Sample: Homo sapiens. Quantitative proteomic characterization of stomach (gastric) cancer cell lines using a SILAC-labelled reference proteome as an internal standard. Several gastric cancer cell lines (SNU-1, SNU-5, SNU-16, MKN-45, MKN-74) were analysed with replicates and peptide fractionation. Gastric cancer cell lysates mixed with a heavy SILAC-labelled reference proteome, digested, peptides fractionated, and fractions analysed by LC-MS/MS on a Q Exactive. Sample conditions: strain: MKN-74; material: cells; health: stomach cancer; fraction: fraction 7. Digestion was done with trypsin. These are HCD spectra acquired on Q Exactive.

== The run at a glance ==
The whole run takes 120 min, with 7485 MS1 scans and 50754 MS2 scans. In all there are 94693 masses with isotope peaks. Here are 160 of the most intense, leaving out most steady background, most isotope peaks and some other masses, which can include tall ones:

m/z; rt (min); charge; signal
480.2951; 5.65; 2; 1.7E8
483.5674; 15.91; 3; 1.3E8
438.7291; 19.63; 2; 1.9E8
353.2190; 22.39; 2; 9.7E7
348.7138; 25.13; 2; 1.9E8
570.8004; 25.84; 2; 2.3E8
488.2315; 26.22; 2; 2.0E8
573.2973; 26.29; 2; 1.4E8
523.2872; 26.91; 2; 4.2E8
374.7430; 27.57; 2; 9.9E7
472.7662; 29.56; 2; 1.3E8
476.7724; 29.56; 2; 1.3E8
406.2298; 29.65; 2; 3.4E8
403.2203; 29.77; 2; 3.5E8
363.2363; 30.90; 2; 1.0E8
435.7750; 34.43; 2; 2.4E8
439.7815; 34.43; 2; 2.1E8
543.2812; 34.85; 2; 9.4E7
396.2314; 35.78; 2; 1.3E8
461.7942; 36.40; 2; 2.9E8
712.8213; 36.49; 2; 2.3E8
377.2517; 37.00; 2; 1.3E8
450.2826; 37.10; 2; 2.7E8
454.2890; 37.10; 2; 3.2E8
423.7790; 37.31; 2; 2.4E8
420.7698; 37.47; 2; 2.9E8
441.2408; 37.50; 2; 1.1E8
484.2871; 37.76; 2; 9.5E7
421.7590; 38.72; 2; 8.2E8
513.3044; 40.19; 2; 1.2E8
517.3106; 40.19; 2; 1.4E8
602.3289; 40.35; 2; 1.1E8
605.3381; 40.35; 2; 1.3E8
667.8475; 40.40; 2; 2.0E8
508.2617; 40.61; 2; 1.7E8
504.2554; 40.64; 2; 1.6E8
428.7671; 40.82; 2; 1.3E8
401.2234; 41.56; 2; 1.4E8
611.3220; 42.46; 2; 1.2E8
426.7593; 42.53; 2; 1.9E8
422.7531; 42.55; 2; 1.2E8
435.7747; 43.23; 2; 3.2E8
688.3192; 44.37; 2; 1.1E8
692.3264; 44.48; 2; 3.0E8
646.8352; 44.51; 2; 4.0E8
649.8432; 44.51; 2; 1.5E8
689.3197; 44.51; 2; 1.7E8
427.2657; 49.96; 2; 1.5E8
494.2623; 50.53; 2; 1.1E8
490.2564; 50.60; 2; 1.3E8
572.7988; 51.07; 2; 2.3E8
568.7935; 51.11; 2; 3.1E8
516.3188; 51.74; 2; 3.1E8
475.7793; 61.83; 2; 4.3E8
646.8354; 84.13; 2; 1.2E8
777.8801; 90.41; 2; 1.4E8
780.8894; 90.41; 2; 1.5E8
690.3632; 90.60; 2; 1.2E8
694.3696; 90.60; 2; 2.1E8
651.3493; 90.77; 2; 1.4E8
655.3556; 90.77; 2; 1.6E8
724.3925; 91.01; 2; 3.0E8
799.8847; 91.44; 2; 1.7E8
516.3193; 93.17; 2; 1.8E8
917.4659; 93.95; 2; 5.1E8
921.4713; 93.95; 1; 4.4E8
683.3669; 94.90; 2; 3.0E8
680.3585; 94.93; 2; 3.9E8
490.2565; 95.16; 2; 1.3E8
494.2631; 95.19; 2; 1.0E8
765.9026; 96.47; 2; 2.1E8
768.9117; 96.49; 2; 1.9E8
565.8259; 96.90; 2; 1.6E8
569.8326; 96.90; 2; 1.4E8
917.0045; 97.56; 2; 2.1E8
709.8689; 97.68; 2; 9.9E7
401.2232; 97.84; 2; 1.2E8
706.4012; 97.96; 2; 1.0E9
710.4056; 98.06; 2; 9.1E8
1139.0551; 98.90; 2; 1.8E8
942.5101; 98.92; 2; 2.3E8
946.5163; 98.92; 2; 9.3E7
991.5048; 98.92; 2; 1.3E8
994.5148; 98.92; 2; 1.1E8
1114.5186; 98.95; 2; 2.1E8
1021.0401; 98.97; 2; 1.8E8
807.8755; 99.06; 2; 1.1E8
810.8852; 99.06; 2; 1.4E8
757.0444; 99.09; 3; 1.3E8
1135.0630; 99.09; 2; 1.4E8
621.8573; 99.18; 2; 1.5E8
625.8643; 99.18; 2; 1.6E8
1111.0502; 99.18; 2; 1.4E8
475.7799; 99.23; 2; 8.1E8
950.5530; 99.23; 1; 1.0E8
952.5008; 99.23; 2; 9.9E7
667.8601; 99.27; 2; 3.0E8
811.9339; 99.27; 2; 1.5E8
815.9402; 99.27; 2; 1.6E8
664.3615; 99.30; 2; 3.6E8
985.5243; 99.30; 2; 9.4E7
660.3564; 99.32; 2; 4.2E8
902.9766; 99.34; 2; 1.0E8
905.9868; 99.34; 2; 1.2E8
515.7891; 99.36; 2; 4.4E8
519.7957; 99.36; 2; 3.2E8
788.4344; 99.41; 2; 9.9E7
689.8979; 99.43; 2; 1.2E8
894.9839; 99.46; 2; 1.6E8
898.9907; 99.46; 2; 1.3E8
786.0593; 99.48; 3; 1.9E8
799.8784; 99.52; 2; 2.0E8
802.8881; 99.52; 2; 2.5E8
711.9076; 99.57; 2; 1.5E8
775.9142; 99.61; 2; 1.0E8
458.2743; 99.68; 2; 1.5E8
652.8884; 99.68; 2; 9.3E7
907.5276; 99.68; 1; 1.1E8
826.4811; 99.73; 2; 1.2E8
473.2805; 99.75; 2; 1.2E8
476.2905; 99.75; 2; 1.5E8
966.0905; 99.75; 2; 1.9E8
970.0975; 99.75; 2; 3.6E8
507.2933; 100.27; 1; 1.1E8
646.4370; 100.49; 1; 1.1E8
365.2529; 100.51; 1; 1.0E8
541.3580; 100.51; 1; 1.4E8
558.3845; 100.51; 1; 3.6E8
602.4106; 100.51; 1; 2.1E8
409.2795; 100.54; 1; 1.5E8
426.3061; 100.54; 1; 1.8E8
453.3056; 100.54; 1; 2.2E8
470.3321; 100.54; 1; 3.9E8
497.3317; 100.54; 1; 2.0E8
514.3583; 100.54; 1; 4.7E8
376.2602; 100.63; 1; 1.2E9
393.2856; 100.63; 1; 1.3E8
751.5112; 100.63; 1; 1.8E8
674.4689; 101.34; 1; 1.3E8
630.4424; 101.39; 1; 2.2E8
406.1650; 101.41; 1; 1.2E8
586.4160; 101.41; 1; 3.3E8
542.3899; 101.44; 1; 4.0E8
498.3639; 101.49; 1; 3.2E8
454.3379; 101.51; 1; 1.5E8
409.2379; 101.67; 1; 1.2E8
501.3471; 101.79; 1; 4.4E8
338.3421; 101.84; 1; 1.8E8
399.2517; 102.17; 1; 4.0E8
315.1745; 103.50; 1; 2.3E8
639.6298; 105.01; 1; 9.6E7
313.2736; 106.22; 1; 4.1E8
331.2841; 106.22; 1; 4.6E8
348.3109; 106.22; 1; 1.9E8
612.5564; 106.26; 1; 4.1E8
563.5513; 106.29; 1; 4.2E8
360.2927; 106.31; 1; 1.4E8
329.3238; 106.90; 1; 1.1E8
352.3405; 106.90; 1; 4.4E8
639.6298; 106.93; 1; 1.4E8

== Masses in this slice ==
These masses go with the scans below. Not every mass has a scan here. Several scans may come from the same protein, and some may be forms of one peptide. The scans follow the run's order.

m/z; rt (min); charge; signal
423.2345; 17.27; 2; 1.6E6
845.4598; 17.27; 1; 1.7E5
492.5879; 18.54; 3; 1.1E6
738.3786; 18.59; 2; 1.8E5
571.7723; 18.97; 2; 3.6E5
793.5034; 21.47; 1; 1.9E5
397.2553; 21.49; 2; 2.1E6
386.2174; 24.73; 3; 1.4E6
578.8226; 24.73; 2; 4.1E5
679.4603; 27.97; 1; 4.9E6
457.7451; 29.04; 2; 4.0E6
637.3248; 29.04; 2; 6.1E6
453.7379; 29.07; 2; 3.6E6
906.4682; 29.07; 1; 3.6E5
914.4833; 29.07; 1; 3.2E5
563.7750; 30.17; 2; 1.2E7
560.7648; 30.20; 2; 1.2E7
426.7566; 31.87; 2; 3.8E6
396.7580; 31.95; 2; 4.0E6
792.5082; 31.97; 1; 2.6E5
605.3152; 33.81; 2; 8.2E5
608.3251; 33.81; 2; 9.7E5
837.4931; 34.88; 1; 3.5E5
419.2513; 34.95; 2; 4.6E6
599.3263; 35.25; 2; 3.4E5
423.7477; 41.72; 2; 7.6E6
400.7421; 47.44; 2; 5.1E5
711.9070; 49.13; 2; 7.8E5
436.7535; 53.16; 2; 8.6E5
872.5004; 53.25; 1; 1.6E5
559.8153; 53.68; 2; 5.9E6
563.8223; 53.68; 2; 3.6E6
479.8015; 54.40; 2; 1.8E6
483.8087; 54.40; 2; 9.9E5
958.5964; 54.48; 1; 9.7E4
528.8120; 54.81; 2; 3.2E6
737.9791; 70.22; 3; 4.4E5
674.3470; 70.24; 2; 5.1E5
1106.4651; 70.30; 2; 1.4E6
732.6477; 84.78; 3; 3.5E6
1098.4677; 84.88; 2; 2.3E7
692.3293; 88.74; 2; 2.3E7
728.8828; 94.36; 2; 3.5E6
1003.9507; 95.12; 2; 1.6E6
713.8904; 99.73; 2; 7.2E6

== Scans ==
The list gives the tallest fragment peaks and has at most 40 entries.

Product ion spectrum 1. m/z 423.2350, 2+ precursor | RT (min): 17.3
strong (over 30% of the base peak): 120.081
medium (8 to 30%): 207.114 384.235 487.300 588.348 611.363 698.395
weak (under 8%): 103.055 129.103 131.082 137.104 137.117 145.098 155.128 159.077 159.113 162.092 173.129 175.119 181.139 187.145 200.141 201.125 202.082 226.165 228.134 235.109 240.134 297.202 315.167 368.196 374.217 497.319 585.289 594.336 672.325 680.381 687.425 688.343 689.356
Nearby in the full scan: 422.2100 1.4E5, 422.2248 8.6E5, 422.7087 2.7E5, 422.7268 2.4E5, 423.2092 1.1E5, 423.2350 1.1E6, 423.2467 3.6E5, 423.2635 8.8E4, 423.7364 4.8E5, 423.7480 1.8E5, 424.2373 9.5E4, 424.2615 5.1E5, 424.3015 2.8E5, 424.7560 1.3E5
Peak labels:
155.128 y1 +K[+8.0142]
226.165 y2 +A
297.202 y3 +A
384.235 y4 +S
497.319 y5 +I
611.363 y6 +N
698.395 y7 +S
235.109 b2 +FS
137.117 y1-H2O
594.336 y6-NH3
680.381 y7-H2O
207.114 a2
131.082 internal SA-CO
159.077 internal SA
173.129 internal IS-CO
200.141 internal NI-CO
201.125 internal IS
202.082 internal SN
228.134 internal NI
315.167 internal SNI
120.081 imm. F
Best candidate: FSNISAAK[+8.0142]
Estimated confidence: 0.99

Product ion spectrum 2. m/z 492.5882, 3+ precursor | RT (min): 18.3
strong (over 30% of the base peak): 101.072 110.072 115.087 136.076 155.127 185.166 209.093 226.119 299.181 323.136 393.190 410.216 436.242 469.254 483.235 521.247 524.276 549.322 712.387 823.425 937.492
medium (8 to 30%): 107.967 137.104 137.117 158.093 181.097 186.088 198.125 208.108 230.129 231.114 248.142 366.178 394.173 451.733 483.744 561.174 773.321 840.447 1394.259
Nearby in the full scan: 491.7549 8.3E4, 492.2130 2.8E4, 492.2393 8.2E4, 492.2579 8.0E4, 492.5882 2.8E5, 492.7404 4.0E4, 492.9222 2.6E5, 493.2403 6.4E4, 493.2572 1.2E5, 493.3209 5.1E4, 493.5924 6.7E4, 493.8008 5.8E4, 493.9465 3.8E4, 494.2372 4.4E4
Peak labels:
155.127 y1 +K[+8.0142]
299.181 y3 +GS
436.242 y4 +H
549.322 y5 +L
712.387 y6 +Y
840.447 y7 +Q
937.492 y8 +P
469.254 y8²⁺
226.119 b2 +QP
137.117 y1-H2O
823.425 y7-NH3
524.276 y9-H2O²⁺
208.108 b2-H2O
209.093 b2-NH3
323.136 b3-NH3
393.190 b4-H2O
394.173 b4-NH3
521.247 b5-H2O
101.072 a1
198.125 a2
158.093 internal NA-CO
186.088 internal NA
110.072 imm. H
136.076 imm. Y
Best candidate: QPNAQPQYLHGSK[+8.0142]
Estimated confidence: 0.99

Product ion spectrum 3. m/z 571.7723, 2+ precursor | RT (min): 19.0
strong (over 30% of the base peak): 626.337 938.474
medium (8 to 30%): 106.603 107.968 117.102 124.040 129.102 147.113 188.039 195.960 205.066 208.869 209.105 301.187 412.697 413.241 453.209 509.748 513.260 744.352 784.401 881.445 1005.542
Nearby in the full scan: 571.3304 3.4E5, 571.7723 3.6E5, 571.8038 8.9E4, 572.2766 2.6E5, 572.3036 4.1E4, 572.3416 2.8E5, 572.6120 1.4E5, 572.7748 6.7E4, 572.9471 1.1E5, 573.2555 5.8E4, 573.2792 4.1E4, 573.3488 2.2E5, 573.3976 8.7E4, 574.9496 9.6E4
Peak labels:
626.337 y6
784.401 y8 +GT
881.445 y9 +P
938.474 y10 +G
205.066 b2 +GM[+15.9949]
453.209 b6-CH4SO
Best candidate: GM[+15.9949]GPGTPAGYGR[+6.0201]
Estimated confidence: 0.85
Competing matches: something else (0.15)

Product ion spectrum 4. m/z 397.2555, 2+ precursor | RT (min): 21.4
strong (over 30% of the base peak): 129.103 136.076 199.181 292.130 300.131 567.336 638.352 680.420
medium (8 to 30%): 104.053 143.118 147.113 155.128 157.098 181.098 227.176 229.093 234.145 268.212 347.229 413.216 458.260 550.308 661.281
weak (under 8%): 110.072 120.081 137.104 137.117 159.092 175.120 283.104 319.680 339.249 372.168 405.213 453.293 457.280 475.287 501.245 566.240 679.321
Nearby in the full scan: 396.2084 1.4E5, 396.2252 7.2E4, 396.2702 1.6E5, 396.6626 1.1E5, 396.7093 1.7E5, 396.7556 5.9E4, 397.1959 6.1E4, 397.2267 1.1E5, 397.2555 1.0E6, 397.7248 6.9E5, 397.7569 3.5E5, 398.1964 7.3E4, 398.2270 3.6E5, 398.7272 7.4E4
Peak labels:
155.128 y1 +K[+8.0142]
268.212 y2 +I
339.249 y3 +A
453.293 y4 +N
567.336 y5 +N
680.420 y6 +I
227.176 b2 +LI
137.117 y1-H2O
550.308 y5-NH3
199.181 a2
300.131 internal NNA
413.216 internal INNA
Best candidate: LINNAIK[+8.0142]
Estimated confidence: 0.95

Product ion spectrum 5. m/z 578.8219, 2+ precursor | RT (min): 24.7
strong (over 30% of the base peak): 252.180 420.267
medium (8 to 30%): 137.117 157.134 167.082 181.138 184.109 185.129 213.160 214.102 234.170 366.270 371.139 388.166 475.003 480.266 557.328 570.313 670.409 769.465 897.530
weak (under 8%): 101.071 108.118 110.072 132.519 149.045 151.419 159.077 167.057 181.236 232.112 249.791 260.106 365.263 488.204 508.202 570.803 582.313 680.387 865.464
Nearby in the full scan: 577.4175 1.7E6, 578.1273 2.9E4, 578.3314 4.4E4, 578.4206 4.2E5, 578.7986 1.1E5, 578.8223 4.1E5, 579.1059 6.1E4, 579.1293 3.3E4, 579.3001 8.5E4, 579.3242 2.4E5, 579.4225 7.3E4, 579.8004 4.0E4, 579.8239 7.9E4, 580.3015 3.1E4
Peak labels:
181.138 y1 +R[+6.0201]
252.180 y2 +A
420.267 y4 +PA
557.328 y5 +H
670.409 y6 +L
769.465 y7 +V
897.530 y8 +Q
260.106 b2 +QM
388.166 b3 +Q
371.139 b3-NH3
582.313 b5-H2O
101.071 a1
232.112 a2
570.313 prec-NH3²⁺
213.160 internal VL
110.072 imm. H
Best candidate: QMQVLHPAAR[+6.0201]
Estimated confidence: 0.99

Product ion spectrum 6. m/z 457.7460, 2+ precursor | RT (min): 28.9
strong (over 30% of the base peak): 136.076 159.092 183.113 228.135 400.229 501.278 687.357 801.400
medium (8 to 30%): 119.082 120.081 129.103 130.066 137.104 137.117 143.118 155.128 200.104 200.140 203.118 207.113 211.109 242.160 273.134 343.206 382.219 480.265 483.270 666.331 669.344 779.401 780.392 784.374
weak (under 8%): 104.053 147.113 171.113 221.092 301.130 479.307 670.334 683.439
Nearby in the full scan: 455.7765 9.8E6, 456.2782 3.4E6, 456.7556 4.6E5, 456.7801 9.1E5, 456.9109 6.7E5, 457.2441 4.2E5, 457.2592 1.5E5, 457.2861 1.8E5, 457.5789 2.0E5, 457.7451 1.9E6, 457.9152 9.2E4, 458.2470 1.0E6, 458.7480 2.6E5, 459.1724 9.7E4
Peak labels:
155.128 y1 +K[+8.0142]
242.160 y2 +S
343.206 y3 +T
400.229 y4 +G
501.278 y5 +T
687.357 y6 +W
801.400 y7 +N
228.135 b2 +LN
137.117 y1-H2O
382.219 y4-H2O
483.270 y5-H2O
669.344 y6-H2O
670.334 y6-NH3
784.374 y7-NH3
211.109 b2-NH3
200.140 a2
273.134 internal NW-CO
301.130 internal NW
159.092 imm. W
Best candidate: LNWTGTSK[+8.0142]
Estimated confidence: 0.99

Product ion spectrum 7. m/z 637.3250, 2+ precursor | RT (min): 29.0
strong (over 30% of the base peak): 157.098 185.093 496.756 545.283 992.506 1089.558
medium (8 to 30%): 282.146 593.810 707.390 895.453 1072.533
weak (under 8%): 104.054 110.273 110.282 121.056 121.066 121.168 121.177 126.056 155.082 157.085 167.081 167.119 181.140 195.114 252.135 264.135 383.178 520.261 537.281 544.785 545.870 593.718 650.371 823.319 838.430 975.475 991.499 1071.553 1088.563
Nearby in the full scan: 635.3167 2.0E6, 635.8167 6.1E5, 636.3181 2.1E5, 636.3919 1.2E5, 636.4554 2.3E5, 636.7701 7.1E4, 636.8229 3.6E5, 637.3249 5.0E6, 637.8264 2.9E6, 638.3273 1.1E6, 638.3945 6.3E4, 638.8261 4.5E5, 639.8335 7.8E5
Peak labels:
181.140 y1 +R[+6.0201]
537.281 y4 +NQN
650.371 y5 +L
707.390 y6 +G
838.430 y7 +M
895.453 y8 +G
992.506 y9 +P
496.756 y9²⁺
1089.558 y10 +P
545.283 y10²⁺
593.810 y11²⁺ +P
185.093 b2 +SP
282.146 b3 +P
520.261 y4-NH3
975.475 y9-NH3
1072.533 y10-NH3
167.081 b2-H2O
264.135 b3-H2O
157.098 a2
155.082 internal PG
167.119 internal PP-CO
195.114 internal PP
252.135 internal PPG
383.178 internal PPGM
104.054 imm. M
Best candidate: SPPPGMGLNQNR[+6.0201]
Estimated confidence: 0.99

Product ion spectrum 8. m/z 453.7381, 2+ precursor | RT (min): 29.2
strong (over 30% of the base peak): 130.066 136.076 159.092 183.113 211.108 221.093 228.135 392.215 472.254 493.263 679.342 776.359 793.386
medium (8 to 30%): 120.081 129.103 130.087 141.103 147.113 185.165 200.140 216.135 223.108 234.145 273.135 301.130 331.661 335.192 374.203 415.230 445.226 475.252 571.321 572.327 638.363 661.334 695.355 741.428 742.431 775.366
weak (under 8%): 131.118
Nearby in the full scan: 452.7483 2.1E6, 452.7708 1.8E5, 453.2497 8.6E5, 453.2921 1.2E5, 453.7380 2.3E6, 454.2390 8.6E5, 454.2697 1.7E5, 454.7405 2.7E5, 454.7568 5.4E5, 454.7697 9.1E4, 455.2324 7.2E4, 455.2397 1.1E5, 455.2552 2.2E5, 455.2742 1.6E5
Compared with scan 6, the neutral mass is about 8.02 Da lighter. Shared peaks include that scan's b2. Shifted by that mass: scan 6's y1 to 147.113, y2 to 234.145, y3 to 335.192, y4 to 392.215, y5 to 493.263.
Peak labels:
147.113 y1 +K
234.145 y2 +S
335.192 y3 +T
392.215 y4 +G
493.263 y5 +T
679.342 y6 +W
793.386 y7 +N
228.135 b2 +LN
129.103 y1-H2O
130.087 y1-NH3
216.135 y2-H2O
374.203 y4-H2O
475.252 y5-H2O
661.334 y6-H2O
331.661 y6-NH3²⁺
776.359 y7-NH3
211.108 b2-NH3
200.140 a2
445.226 prec-NH3²⁺
273.135 internal NW-CO
301.130 internal NW
159.092 imm. W
Best candidate: LNWTGTSK
Estimated confidence: 0.99

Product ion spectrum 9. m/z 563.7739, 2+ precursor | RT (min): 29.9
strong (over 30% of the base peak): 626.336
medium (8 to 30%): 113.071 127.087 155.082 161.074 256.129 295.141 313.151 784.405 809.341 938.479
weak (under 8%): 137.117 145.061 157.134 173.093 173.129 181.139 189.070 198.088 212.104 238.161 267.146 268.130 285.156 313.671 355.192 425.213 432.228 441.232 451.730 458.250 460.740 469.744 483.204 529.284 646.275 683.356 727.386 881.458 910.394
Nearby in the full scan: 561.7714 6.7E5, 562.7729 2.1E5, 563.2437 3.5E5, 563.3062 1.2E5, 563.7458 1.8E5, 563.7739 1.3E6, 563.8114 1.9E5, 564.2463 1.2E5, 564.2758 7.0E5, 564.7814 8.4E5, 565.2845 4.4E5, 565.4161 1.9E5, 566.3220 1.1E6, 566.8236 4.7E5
Compared with scan 3, this peptide measures about 16.00 Da lighter. The peaks in common include that scan's y6, y8, y9 and y10. Moved by the same mass: that scan's b2 to 189.070.
Peak labels:
181.139 y1 +R[+6.0201]
238.161 y2 +G
458.250 y4 +GY
529.284 y5 +A
626.336 y6 +P
313.671 y6²⁺
727.386 y7 +T
784.405 y8 +G
881.458 y9 +P
441.232 y9²⁺
938.479 y10 +G
469.744 y10²⁺
189.070 b2 +GM
355.192 y7-H2O²⁺
432.228 y9-H2O²⁺
460.740 y10-H2O²⁺
483.204 b6-H2O
161.074 a2
127.087 internal GP-CO
155.082 internal GP
212.104 internal GPG
256.129 internal PGT
313.151 internal GPGT
Best candidate: GMGPGTPAGYGR[+6.0201]
Estimated confidence: 0.99

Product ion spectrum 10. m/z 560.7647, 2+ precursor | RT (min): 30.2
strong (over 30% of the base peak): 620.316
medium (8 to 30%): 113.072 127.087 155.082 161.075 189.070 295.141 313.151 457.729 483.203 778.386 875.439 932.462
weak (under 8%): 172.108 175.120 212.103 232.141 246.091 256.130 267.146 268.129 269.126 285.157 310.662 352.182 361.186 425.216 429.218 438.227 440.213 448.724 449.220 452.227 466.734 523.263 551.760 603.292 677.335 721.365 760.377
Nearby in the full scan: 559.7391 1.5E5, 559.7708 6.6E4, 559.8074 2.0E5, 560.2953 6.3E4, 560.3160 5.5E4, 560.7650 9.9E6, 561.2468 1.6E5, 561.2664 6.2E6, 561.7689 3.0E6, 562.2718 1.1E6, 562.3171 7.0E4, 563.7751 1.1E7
Against scan 9, this peptide measures about 6.02 Da lighter. Recurring here: that scan's b2. Shifted by that mass: scan 9's y1 to 175.120, y2 to 232.141, y4 to 452.227, y5 to 523.263, y6 to 620.316.
Peak labels:
175.120 y1 +R
232.141 y2 +G
452.227 y4 +GY
523.263 y5 +A
620.316 y6 +P
310.662 y6²⁺
721.365 y7 +T
361.186 y7²⁺
778.386 y8 +G
875.439 y9 +P
438.227 y9²⁺
932.462 y10 +G
466.734 y10²⁺
189.070 b2 +GM
246.091 b3 +G
603.292 y6-NH3
352.182 y7-H2O²⁺
760.377 y8-H2O
429.218 y9-H2O²⁺
457.729 y10-H2O²⁺
483.203 b6-H2O
161.075 a2
551.760 prec-H2O²⁺
127.087 internal GP-CO
155.082 internal GP
212.103 internal GPG
256.130 internal PGT
313.151 internal GPGT
Best candidate: GMGPGTPAGYGR
Estimated confidence: 0.99

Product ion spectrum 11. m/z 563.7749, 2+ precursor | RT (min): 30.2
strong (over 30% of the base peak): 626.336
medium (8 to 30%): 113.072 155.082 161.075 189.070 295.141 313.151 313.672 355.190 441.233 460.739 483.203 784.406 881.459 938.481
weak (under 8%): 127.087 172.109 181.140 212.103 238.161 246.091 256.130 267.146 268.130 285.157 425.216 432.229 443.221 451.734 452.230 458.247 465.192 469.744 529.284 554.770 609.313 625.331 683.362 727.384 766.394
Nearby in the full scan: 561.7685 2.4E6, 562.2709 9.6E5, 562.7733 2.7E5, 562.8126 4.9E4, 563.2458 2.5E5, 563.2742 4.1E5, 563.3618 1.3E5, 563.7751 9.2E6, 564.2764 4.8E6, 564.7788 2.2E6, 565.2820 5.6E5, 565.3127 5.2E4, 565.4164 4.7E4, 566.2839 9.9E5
The same precursor as scan 9 and at about the same time. Shared peaks include that scan's y6, y6²⁺, y7, y8, y9, y9²⁺, y10 and y10²⁺.
Peak labels:
181.140 y1 +R[+6.0201]
238.161 y2 +G
458.247 y4 +GY
529.284 y5 +A
626.336 y6 +P
313.672 y6²⁺
727.384 y7 +T
784.406 y8 +G
881.459 y9 +P
441.233 y9²⁺
938.481 y10 +G
469.744 y10²⁺
189.070 b2 +GM
246.091 b3 +G
609.313 y6-NH3
355.190 y7-H2O²⁺
766.394 y8-H2O
432.229 y9-H2O²⁺
460.739 y10-H2O²⁺
483.203 b6-H2O
161.075 a2
554.770 prec-H2O²⁺
127.087 internal GP-CO
155.082 internal GP
212.103 internal GPG
256.130 internal PGT
313.151 internal GPGT
Best candidate: GMGPGTPAGYGR[+6.0201]
Estimated confidence: 0.99

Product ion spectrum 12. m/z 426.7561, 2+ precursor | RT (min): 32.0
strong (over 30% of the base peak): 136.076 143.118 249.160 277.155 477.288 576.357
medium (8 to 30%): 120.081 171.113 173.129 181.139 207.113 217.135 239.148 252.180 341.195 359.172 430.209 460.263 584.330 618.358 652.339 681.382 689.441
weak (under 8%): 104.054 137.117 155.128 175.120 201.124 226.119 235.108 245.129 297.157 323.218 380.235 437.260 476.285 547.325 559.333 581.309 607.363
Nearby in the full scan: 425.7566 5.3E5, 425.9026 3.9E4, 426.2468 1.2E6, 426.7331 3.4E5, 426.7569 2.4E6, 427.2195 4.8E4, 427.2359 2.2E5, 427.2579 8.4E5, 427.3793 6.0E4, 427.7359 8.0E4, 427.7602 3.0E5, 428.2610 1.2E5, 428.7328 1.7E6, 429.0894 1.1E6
Peak labels:
181.139 y1 +R[+6.0201]
252.180 y2 +A
380.235 y3 +Q
477.288 y4 +P
239.148 y4²⁺
576.357 y5 +V
689.441 y6 +L
277.155 b2 +YL
460.263 y4-NH3
559.333 y5-NH3
249.160 a2
226.119 internal PQ
297.157 internal PQA
136.076 imm. Y
Best candidate: YLVPQAR[+6.0201]
Estimated confidence: 0.99

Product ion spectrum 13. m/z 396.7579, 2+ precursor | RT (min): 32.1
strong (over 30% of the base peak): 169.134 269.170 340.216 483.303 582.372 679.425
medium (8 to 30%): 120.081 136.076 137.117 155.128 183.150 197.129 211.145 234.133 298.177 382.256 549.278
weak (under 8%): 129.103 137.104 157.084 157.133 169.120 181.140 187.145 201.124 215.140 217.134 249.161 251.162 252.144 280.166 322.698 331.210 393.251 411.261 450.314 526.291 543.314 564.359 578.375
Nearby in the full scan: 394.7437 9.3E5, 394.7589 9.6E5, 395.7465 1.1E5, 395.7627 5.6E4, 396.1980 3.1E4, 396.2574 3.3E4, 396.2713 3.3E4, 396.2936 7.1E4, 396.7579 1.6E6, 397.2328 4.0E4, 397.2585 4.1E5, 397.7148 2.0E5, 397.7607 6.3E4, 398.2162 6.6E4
Peak labels:
155.128 y1 +K[+8.0142]
269.170 y2 +N
382.256 y3 +I
483.303 y4 +T
582.372 y5 +V
679.425 y6 +P
340.216 y6²⁺
211.145 b2 +LP
411.261 b4 +VT
137.117 y1-H2O
251.162 y2-H2O
252.144 y2-NH3
564.359 y5-H2O
331.210 y6-H2O²⁺
393.251 b4-H2O
183.150 a2
169.134 internal PV-CO
187.145 internal TI-CO
197.129 internal PV
201.124 internal VT
215.140 internal TI
280.166 internal PVT-H2O
298.177 internal PVT
Best candidate: LPVTINK[+8.0142]
Estimated confidence: 0.99

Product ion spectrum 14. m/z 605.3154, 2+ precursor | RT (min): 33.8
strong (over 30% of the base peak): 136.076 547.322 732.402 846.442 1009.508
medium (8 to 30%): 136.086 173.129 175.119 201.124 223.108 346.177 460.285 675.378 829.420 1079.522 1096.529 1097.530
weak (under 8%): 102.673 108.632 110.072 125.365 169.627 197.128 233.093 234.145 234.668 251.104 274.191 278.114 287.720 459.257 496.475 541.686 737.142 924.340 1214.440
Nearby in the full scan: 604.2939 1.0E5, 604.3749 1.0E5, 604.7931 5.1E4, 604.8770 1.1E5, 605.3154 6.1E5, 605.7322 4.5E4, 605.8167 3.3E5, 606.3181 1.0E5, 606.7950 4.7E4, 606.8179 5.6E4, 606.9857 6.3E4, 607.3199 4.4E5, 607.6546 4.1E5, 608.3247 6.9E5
Peak labels:
175.119 y1 +R
274.191 y2 +V
460.285 y4 +SV
547.322 y5 +S
675.378 y6 +Q
732.402 y7 +G
846.442 y8 +N
1009.508 y9 +Y
1096.529 y10 +S
201.124 b2 +LS
829.420 y8-NH3
1079.522 y10-NH3
346.177 b3-H2O
173.129 a2
223.108 internal SY-CO
233.093 internal SY-H2O
251.104 internal SY
278.114 internal YN
136.076 imm. Y
1097.530 y10 iso1
Best candidate: LSYNGQSSVVR
Estimated confidence: 0.99

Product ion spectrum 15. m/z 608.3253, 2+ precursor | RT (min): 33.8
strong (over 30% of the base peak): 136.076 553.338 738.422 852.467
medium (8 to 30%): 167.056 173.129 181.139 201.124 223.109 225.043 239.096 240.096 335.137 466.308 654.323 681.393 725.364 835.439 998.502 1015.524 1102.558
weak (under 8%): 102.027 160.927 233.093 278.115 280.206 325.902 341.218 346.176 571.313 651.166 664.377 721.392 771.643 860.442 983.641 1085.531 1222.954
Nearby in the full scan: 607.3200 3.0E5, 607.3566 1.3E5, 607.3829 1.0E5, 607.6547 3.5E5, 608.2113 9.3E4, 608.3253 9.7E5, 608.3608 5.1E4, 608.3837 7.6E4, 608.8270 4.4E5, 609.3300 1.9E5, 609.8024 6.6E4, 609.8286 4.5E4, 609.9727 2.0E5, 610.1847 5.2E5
Against scan 14, the neutral mass is about 6.02 Da heavier. Shared peaks include scan 14's b2. Moved by the same mass: scan 14's y1 to 181.139, y2 to 280.206, y4 to 466.308, y5 to 553.338, y6 to 681.393.
Peak labels:
181.139 y1 +R[+6.0201]
280.206 y2 +V
466.308 y4 +SV
553.338 y5 +S
681.393 y6 +Q
738.422 y7 +G
852.467 y8 +N
1015.524 y9 +Y
1102.558 y10 +S
201.124 b2 +LS
664.377 y6-NH3
721.392 y7-NH3
835.439 y8-NH3
998.502 y9-NH3
1085.531 y10-NH3
346.176 b3-H2O
173.129 a2
278.115 internal YN
335.137 internal YNG
136.076 imm. Y
Best candidate: LSYNGQSSVVR[+6.0201]
Estimated confidence: 0.99

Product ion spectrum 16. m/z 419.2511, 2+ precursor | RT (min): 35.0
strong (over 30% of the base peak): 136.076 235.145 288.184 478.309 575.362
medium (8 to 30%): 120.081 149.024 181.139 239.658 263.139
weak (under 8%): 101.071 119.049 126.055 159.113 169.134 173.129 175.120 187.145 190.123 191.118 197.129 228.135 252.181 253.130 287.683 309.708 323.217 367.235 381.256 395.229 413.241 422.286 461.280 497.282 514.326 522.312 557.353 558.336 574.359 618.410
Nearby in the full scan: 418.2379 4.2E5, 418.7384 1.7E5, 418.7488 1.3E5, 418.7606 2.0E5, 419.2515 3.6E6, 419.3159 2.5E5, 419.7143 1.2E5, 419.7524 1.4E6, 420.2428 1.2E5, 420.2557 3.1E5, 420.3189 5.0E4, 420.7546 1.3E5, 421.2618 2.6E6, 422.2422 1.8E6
Peak labels:
181.139 y1 +R[+6.0201]
381.256 y3 +SL
478.309 y4 +P
239.658 y4²⁺
575.362 y5 +P
288.184 y5²⁺
263.139 b2 +YV
461.280 y4-NH3
557.353 y5-H2O
558.336 y5-NH3
235.145 a2
169.134 internal VP-CO
197.129 internal VP
395.229 internal PPSL
136.076 imm. Y
Best candidate: YVPPSLR[+6.0201]
Estimated confidence: 0.85
Competing matches: YVPPSIR[+6.0201] (0.10)
The sequence fits with Ile and with Leu.

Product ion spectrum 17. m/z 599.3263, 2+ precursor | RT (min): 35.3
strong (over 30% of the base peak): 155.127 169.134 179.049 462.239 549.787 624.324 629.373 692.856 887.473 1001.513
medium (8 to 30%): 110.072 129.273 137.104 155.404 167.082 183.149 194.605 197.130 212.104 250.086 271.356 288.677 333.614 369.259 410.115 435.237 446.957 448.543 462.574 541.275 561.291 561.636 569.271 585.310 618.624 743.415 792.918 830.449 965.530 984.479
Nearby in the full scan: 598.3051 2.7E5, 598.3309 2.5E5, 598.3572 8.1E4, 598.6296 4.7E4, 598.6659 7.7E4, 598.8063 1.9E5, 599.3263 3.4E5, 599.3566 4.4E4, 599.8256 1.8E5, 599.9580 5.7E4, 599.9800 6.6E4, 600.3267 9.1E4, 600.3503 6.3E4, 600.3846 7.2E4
Peak labels:
155.127 y1 +K[+8.0142]
369.259 y3 +TL
629.373 y5 +PY
743.415 y6 +N
830.449 y7 +S
887.473 y8 +G
1001.513 y9 +N
549.787 y10²⁺ +P
197.130 b2 +VP
569.271 b6
435.237 y8-H2O²⁺
984.479 y9-NH3
541.275 y10-NH3²⁺
169.134 a2
212.104 internal PN
Best candidate: VPNGSNPYTLK[+8.0142]
Estimated confidence: 0.90

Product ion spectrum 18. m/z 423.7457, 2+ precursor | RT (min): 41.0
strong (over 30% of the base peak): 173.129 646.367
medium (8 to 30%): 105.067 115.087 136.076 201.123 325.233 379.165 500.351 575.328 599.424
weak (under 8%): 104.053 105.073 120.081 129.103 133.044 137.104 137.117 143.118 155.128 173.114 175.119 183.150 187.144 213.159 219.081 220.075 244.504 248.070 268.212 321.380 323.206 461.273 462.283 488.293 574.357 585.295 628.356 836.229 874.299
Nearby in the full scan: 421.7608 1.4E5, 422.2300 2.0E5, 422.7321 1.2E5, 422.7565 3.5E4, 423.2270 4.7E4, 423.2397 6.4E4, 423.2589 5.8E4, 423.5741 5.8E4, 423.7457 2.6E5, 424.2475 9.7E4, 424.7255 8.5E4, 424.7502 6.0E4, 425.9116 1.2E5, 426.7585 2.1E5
Peak labels:
155.128 y1 +K[+8.0142]
268.212 y2 +L
325.233 y3 +G
488.293 y4 +Y
575.328 y5 +S
646.367 y6 +A
201.123 b2 +SL
137.117 y1-H2O
628.356 y6-H2O
173.129 a2
379.165 internal ASYG
136.076 imm. Y
Best candidate: SLASYGLK[+8.0142]
Estimated confidence: 0.99

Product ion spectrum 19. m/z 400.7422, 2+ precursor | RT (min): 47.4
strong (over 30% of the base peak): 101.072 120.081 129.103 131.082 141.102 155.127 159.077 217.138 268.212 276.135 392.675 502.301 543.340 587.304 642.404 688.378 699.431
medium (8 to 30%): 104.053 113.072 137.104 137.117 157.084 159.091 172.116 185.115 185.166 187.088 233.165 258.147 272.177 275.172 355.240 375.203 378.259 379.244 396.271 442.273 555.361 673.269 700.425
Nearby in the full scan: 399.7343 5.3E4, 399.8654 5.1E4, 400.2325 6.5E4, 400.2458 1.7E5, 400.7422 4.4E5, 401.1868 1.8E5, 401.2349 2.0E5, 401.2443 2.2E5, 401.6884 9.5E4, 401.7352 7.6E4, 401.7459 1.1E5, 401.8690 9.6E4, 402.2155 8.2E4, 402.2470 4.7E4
Peak labels:
155.127 y1 +K[+8.0142]
268.212 y2 +L
396.271 y3 +Q
543.340 y4 +F
272.177 y4²⁺
642.404 y5 +V
699.431 y6 +G
159.077 b2 +TG
258.147 b3 +V
137.117 y1-H2O
378.259 y3-H2O
379.244 y3-NH3
131.082 a2
276.135 internal FQ
375.203 internal VFQ
101.072 imm. Q
120.081 imm. F
Best candidate: TGVFQLK[+8.0142]
Estimated confidence: 0.99

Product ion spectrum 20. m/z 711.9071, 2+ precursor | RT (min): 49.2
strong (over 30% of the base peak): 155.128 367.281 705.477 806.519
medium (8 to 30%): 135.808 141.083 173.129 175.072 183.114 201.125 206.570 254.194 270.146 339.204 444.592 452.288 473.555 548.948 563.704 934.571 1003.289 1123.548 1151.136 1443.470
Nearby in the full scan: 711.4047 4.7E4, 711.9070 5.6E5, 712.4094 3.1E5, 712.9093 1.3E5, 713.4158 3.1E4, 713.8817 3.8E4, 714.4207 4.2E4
Peak labels:
155.128 y1 +K[+8.0142]
254.194 y2 +V
367.281 y3 +L
705.477 y6 +PQI
806.519 y7 +T
934.571 y8 +Q
201.125 b2 +IS
183.114 b2-H2O
270.146 b3-H2O
173.129 a2
175.072 internal SS
339.204 internal PQI
452.288 internal PQIL
Best candidate: ISSSNQTPQILVK[+8.0142]
Estimated confidence: 0.99

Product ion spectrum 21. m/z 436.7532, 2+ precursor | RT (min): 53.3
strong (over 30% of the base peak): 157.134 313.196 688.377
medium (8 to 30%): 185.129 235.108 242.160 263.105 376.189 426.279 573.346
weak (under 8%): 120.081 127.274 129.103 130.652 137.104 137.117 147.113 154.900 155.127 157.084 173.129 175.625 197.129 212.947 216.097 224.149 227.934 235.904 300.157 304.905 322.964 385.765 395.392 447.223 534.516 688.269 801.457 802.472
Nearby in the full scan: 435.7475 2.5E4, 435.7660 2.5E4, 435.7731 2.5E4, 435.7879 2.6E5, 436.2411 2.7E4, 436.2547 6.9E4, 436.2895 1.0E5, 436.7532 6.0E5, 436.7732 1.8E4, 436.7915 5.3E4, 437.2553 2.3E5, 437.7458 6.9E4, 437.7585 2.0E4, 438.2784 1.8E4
Peak labels:
155.127 y1 +K[+8.0142]
242.160 y2 +S
313.196 y3 +A
426.279 y4 +I
573.346 y5 +F
688.377 y6 +D
801.457 y7 +L
185.129 b2 +AL
300.157 b3 +D
447.223 b4 +F
137.117 y1-H2O
224.149 y2-H2O
157.134 a2
235.108 internal DF-CO
263.105 internal DF
376.189 internal LDF
120.081 imm. F
Best candidate: ALDFIASK[+8.0142]
Estimated confidence: 0.99

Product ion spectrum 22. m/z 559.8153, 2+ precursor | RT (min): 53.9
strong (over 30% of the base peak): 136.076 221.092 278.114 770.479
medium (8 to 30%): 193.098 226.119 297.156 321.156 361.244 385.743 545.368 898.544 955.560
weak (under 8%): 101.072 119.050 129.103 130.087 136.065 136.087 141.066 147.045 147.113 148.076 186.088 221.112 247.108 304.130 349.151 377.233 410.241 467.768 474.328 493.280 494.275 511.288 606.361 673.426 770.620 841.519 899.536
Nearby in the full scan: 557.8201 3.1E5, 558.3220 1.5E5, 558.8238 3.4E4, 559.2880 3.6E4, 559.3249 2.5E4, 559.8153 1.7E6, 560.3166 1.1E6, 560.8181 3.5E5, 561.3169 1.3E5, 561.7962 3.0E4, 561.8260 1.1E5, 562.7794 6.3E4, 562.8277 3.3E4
Peak labels:
147.113 y1 +K
361.244 y3 +TL
474.328 y4 +L
545.368 y5 +A
673.426 y6 +Q
770.479 y7 +P
385.743 y7²⁺
841.519 y8 +A
898.544 y9 +G
955.560 y10 +G
221.092 b2 +YG
278.114 b3 +G
349.151 b4 +A
129.103 y1-H2O
130.087 y1-NH3
377.233 y7-NH3²⁺
193.098 a2
321.156 a4
186.088 internal GGA
226.119 internal PQ
297.156 internal APQ
410.241 internal PQAL
511.288 internal PQALT
101.072 imm. Q
136.076 imm. Y
Best candidate: YGGAPQALTLK
Estimated confidence: 0.99

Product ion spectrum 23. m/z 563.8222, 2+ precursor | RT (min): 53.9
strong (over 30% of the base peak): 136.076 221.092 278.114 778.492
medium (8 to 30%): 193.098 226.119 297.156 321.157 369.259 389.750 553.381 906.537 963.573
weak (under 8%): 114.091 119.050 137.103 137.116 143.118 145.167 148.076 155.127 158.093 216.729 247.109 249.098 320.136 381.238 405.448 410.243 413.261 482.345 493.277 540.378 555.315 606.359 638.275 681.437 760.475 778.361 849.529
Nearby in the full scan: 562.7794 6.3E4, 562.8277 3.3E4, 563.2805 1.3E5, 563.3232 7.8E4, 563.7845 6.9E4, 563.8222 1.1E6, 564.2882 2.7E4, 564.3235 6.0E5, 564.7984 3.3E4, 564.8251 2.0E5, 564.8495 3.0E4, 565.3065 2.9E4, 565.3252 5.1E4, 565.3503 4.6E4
Compared with scan 22, the neutral mass is about 8.01 Da heavier. Shared peaks include that scan's b2 and b3. Moved by the same mass: scan 22's y1 to 155.127, y3 to 369.259, y4 to 482.345, y5 to 553.381, y6 to 681.437.
Peak labels:
155.127 y1 +K[+8.0142]
369.259 y3 +TL
482.345 y4 +L
553.381 y5 +A
681.437 y6 +Q
778.492 y7 +P
389.750 y7²⁺
849.529 y8 +A
963.573 y10 +GG
221.092 b2 +YG
278.114 b3 +G
137.116 y1-H2O
760.475 y7-H2O
381.238 y7-NH3²⁺
193.098 a2
226.119 internal PQ
297.156 internal APQ
410.243 internal PQAL
136.076 imm. Y
Best candidate: YGGAPQALTLK[+8.0142]
Estimated confidence: 0.99

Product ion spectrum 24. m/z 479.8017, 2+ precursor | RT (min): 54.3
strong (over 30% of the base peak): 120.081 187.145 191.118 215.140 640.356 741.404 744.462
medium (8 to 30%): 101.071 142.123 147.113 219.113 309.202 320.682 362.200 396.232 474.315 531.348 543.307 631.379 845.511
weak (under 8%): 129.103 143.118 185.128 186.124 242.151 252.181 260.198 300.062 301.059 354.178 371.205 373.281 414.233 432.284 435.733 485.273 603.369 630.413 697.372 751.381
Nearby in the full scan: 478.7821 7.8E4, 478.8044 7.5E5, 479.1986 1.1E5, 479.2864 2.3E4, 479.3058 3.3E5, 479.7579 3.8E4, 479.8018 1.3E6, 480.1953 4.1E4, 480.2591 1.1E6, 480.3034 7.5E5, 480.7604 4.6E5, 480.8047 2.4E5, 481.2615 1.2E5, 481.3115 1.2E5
Peak labels:
147.113 y1 +K
260.198 y2 +I
373.281 y3 +I
531.348 y5 +SA
630.413 y6 +V
744.462 y7 +N
845.511 y8 +T
215.140 b2 +IT
129.103 y1-H2O
187.145 a2
Best candidate: ITNVSAIIK
Estimated confidence: 0.85
Competing matches: TLLAQTLAK (0.10)
More than one sequence is compatible with the scan.

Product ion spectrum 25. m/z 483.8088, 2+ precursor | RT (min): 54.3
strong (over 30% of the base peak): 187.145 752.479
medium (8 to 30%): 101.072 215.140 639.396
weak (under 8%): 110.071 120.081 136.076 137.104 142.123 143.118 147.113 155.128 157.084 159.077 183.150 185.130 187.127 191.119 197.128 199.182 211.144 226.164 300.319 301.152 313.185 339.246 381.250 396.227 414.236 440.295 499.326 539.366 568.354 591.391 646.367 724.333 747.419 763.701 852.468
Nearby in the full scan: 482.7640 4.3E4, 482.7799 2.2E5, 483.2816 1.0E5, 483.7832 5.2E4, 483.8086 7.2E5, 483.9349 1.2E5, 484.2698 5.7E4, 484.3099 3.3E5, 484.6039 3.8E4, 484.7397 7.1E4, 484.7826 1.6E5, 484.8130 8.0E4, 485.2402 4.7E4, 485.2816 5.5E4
Peak labels:
155.128 y1 +K[+8.0142]
226.164 y2 +A
339.246 y3 +L
440.295 y4 +T
568.354 y5 +Q
639.396 y6 +A
752.479 y7 +L
215.140 b2 +TL
197.128 b2-H2O
381.250 b4-H2O
187.145 a2
185.130 internal LA
301.152 internal AQT
313.185 internal LAQ
414.236 internal LAQT
101.072 imm. Q
Best candidate: TLLAQTLAK[+8.0142]
Estimated confidence: 0.99

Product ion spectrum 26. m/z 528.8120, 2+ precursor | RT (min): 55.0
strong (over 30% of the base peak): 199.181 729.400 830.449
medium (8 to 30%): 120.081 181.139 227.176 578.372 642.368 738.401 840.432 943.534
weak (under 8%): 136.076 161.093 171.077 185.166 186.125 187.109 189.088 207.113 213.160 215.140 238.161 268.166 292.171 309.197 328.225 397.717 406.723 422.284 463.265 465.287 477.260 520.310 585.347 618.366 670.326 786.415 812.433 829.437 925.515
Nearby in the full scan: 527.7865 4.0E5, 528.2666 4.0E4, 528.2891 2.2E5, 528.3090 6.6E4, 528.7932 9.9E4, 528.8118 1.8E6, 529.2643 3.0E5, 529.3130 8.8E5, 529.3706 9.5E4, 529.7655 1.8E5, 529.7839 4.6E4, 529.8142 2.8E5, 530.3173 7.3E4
Peak labels:
181.139 y1 +R[+6.0201]
309.197 y2 +Q
422.284 y3 +L
585.347 y4 +Y
642.368 y5 +G
729.400 y6 +S
830.449 y7 +T
943.534 y8 +L
227.176 b2 +LL
328.225 b3 +T
292.171 y2-NH3
812.433 y7-H2O
406.723 y7-H2O²⁺
925.515 y8-H2O
463.265 y8-H2O²⁺
199.181 a2
161.093 internal TS-CO
171.077 internal TS-H2O
189.088 internal TS
215.140 internal LT
136.076 imm. Y
Best candidate: LLTSGYLQR[+6.0201]
Estimated confidence: 0.99

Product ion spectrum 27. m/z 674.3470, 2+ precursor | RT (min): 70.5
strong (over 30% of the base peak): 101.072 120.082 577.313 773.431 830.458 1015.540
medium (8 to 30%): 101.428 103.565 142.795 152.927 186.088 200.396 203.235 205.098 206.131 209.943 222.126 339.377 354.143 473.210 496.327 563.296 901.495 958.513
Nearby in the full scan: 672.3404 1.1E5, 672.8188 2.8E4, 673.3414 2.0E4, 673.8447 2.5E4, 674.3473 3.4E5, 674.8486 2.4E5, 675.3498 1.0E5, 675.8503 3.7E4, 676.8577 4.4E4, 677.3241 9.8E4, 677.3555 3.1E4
Peak labels:
577.313 y6
773.431 y8 +PV
830.458 y9 +G
901.495 y10 +A
958.513 y11 +G
1015.540 y12 +G
205.098 b2 +FG
186.088 internal GQ
101.072 imm. Q
120.082 imm. F
Best candidate: FGQGGAGPVGGQGPR[+6.0201]
Estimated confidence: 0.99

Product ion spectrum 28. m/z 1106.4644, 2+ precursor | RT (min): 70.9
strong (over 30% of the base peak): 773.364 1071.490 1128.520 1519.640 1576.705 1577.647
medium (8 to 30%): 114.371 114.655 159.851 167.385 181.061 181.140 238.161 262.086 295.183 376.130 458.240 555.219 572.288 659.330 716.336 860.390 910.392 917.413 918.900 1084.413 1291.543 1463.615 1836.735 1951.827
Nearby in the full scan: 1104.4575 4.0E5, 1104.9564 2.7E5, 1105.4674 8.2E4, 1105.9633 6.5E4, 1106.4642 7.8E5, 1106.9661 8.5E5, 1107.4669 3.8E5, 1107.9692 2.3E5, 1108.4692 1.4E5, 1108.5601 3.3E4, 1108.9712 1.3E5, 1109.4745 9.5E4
Peak labels:
181.140 y1 +R[+6.0201]
238.161 y2 +G
295.183 y3 +G
458.240 y4 +Y
572.288 y6 +GG
659.330 y7 +S
716.336 y8 +G
773.364 y9 +G
860.390 y10 +S
917.413 y11 +G
1071.490 y13 +PG
1128.520 y14 +G
1519.640 y18
1576.705 y19 +G
918.900 y21²⁺ +PY
262.086 b2 +NM[+15.9949]
376.130 b4 +GG
1084.413 b11
910.392 y21-NH3²⁺
Best candidate: NM[+15.9949]GGPYGGGNYGPGGSGGSGGYGGR[+6.0201]
Estimated confidence: 0.99

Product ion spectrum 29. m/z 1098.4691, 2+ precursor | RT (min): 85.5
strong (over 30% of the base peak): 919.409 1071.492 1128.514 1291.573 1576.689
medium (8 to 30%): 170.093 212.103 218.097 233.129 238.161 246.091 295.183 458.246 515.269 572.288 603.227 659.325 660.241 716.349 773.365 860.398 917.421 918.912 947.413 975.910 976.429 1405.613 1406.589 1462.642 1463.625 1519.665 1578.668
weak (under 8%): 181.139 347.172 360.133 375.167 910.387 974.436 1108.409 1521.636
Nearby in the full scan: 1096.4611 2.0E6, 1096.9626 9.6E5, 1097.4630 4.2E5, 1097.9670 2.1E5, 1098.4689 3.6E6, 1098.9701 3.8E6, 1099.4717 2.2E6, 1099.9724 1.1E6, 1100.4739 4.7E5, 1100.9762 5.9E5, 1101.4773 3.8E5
Relative to scan 28, the neutral mass is about 15.99 Da lighter. Recurring here: that scan's y9, y10, y11, y13, y14, y18, y19 and y21²⁺. Moved by the same mass: scan 28's b2 to 246.091, b4 to 360.133.
Peak labels:
181.139 y1 +R[+6.0201]
238.161 y2 +G
295.183 y3 +G
458.246 y4 +Y
515.269 y5 +G
572.288 y6 +G
659.325 y7 +S
716.349 y8 +G
773.365 y9 +G
860.398 y10 +S
917.421 y11 +G
974.436 y12 +G
1071.492 y13 +P
1128.514 y14 +G
1291.573 y15 +Y
1405.613 y16 +N
1462.642 y17 +G
1519.665 y18 +G
1576.689 y19 +G
918.912 y21²⁺ +PY
947.413 y22²⁺ +G
246.091 b2 +NM
360.133 b4 +GG
910.387 y21-NH3²⁺
603.227 b6-NH3
660.241 b7-NH3
1108.409 b12-NH3
218.097 a2
212.103 internal GGP
375.167 internal GGPY
919.409 y21²⁺ iso1
Best candidate: NMGGPYGGGNYGPGGSGGSGGYGGR[+6.0201]
Estimated confidence: 0.99

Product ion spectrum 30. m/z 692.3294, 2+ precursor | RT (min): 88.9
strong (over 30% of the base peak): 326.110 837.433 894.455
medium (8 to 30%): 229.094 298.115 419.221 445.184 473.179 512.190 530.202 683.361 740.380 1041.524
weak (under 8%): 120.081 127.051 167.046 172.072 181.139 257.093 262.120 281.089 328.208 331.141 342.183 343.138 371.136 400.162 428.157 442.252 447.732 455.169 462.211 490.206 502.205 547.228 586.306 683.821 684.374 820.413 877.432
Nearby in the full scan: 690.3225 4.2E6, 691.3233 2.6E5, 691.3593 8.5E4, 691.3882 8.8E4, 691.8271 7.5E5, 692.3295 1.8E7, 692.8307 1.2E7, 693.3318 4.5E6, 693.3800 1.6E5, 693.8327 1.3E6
Peak labels:
181.139 y1 +R[+6.0201]
328.208 y2 +F
442.252 y3 +N
586.306 y5 +GS
683.361 y6 +P
740.380 y7 +G
837.433 y8 +P
419.221 y8²⁺
894.455 y9 +G
447.732 y9²⁺
1041.524 y10 +F
172.072 b3 +GGG
229.094 b4 +G
343.138 b5 +N
490.206 b6 +F
547.228 b7 +G
820.413 y8-NH3
877.432 y9-NH3
326.110 b5-NH3
473.179 b6-NH3
530.202 b7-NH3
462.211 a6
683.821 prec-NH3²⁺
262.120 internal NF
120.081 imm. F
Best candidate: GGGGNFGPGPGSNFR[+6.0201]
Estimated confidence: 0.99

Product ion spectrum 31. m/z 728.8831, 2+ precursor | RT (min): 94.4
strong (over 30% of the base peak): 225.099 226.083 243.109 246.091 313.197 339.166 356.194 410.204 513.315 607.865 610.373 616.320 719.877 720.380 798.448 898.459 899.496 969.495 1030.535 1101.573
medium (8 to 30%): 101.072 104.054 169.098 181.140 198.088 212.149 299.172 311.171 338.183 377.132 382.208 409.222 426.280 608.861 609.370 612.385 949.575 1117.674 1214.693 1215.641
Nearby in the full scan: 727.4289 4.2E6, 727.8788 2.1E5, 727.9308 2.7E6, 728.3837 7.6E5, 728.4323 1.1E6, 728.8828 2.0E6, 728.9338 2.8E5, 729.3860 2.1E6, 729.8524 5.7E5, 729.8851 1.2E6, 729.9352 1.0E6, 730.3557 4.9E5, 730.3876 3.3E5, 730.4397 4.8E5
Peak labels:
212.149 y2 +GK[+8.0142]
313.197 y3 +T
426.280 y4 +L
513.315 y5 +S
612.385 y6 +V
798.448 y8 +GE
899.496 y9 +T
1030.535 y10 +M
1101.573 y11 +A
243.109 b2 +QN
356.194 b3 +L
225.099 b2-H2O
226.083 b2-NH3
338.183 b3-H2O
339.166 b3-NH3
409.222 b4-H2O
410.204 b4-NH3
101.072 a1
719.877 prec-H2O²⁺
299.172 internal NLA
104.054 imm. M
720.380 prec-H2O²⁺ iso1
Best candidate: QNLAMTGEVSLTGK[+8.0142]
Estimated confidence: 0.99

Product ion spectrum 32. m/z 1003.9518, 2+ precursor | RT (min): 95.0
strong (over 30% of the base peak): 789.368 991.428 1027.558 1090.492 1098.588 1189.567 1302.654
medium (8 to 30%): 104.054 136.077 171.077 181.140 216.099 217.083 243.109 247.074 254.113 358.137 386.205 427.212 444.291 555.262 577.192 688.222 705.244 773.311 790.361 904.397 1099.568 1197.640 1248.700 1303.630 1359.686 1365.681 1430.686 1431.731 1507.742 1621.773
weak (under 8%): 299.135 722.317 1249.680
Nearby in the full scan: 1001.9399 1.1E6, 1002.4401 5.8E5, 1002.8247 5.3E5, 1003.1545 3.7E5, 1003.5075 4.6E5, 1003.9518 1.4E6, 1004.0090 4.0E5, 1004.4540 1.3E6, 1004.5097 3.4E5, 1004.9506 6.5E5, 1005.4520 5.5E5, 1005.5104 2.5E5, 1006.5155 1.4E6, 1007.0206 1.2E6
Peak labels:
181.140 y1 +R[+6.0201]
427.212 y3 +MD
555.262 y4 +Q
789.368 y6 +YA
904.397 y7 +D
991.428 y8 +S
1090.492 y9 +V
1189.567 y10 +V
1302.654 y11 +I
1430.686 y12 +Q
217.083 b2 +TD
577.192 b5 +MDN
705.244 b6 +Q
688.222 b6-NH3
243.109 internal NQ
247.074 internal DM
358.137 internal DNQ
104.054 imm. M
136.077 imm. Y
Best candidate: TDMDNQIVVSDYAQMDR[+6.0201]
Estimated confidence: 0.99

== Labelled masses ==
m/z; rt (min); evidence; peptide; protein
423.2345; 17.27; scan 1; FSNISAAK[+8.0142]; CCT4 (or a close relative)
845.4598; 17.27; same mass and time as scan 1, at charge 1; FSNISAAK[+8.0142]; CCT4 (or a close relative)
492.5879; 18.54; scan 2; QPNAQPQYLHGSK[+8.0142]; CYFIP1
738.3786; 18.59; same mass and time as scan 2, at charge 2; QPNAQPQYLHGSK[+8.0142]; CYFIP1
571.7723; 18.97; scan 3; GM[+15.9949]GPGTPAGYGR[+6.0201]; SFPQ
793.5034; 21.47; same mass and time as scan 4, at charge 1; LINNAIK[+8.0142]; AP2A1 (or a close relative)
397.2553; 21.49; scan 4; LINNAIK[+8.0142]; AP2A1 (or a close relative)
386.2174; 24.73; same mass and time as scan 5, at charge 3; QMQVLHPAAR[+6.0201]; CCT4
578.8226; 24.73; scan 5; QMQVLHPAAR[+6.0201]; CCT4
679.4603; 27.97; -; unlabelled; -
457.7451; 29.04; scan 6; LNWTGTSK[+8.0142]; AHSA1
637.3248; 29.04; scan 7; SPPPGMGLNQNR[+6.0201]; SFPQ
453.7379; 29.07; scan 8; LNWTGTSK; AHSA1
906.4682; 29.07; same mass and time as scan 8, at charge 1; LNWTGTSK; AHSA1
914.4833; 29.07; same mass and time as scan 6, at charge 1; LNWTGTSK[+8.0142]; AHSA1
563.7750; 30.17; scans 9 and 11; GMGPGTPAGYGR[+6.0201]; SFPQ
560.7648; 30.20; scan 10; GMGPGTPAGYGR; SFPQ
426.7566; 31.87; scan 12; YLVPQAR[+6.0201]; LONP1
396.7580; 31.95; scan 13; LPVTINK[+8.0142]; AP2A1
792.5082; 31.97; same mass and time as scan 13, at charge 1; LPVTINK[+8.0142]; AP2A1
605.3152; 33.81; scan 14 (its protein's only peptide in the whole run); LSYNGQSSVVR; RPUSD2 (rests on one peptide)
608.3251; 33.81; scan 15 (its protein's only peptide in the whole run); LSYNGQSSVVR[+6.0201]; RPUSD2 (rests on one peptide)
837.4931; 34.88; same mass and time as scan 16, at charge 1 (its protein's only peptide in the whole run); YVPPSLR[+6.0201]; EIF3G (or a close relative) (rests on one peptide)
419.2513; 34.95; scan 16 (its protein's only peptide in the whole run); YVPPSLR[+6.0201]; EIF3G (or a close relative) (rests on one peptide)
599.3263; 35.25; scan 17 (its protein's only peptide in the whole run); VPNGSNPYTLK[+8.0142]; HNRNPLL (rests on one peptide)
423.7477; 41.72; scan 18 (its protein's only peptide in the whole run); SLASYGLK[+8.0142]; DDI2 (rests on one peptide)
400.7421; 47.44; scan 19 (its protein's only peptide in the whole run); TGVFQLK[+8.0142]; LRRC57 (rests on one peptide)
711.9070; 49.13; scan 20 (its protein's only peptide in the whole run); ISSSNQTPQILVK[+8.0142]; AKAP9 (rests on one peptide)
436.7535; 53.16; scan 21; ALDFIASK[+8.0142]; ACTN4 (or a close relative)
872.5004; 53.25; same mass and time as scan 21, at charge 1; ALDFIASK[+8.0142]; ACTN4 (or a close relative)
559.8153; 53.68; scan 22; YGGAPQALTLK; AP2A1
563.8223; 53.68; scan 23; YGGAPQALTLK[+8.0142]; AP2A1
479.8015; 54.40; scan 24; ITNVSAIIK; -
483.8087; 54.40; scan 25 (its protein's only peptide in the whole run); TLLAQTLAK[+8.0142]; CLPX (rests on one peptide)
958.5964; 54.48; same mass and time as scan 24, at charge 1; ITNVSAIIK; -
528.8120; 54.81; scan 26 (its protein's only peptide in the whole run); LLTSGYLQR[+6.0201]; OTUB1 (rests on one peptide)
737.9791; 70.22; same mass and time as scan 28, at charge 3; NM[+15.9949]GGPYGGGNYGPGGSGGSGGYGGR[+6.0201]; HNRNPA2B1
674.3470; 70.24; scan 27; FGQGGAGPVGGQGPR[+6.0201]; SFPQ
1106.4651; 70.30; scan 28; NM[+15.9949]GGPYGGGNYGPGGSGGSGGYGGR[+6.0201]; HNRNPA2B1
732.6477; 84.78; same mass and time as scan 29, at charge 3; NMGGPYGGGNYGPGGSGGSGGYGGR[+6.0201]; HNRNPA2B1
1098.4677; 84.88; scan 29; NMGGPYGGGNYGPGGSGGSGGYGGR[+6.0201]; HNRNPA2B1
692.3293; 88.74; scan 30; GGGGNFGPGPGSNFR[+6.0201]; HNRNPA2B1
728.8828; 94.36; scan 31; QNLAMTGEVSLTGK[+8.0142]; LONP1
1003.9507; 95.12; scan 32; TDMDNQIVVSDYAQMDR[+6.0201]; CCT4
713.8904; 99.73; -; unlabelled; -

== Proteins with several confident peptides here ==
- Scans 1, 5 and 32: 3 peptides of T-complex protein 1 subunit delta (CCT4, P50991). These scans cover residues 35-42, 80-89 and 258-274 of its 539 residues. 1 of the peptides could also come from a close relative.
- Scans 3, 7, 9, 10, 11 and 27: 3 peptides of Splicing factor, proline- and glutamine-rich (SFPQ, P23246). These scans cover residues 33-44 and 667-693 of its 707 residues.
- Scans 4, 13, 22 and 23: 3 peptides of AP-2 complex subunit alpha-1 (AP2A1, O95782). These scans cover residues 111-117 and 846-863 of its 977 residues. 1 of the peptides could also come from a close relative.
- Scans 12 and 31: 2 peptides of Lon protease homolog, mitochondrial (LONP1, P36776). These scans cover residues 673-679 and 875-888 of its 959 residues.
- Scans 28, 29 and 30: 2 peptides of Heterogeneous nuclear ribonucleoproteins A2/B1 (HNRNPA2B1, P22626). These scans cover residues 214-228 and 326-350 of its 353 residues.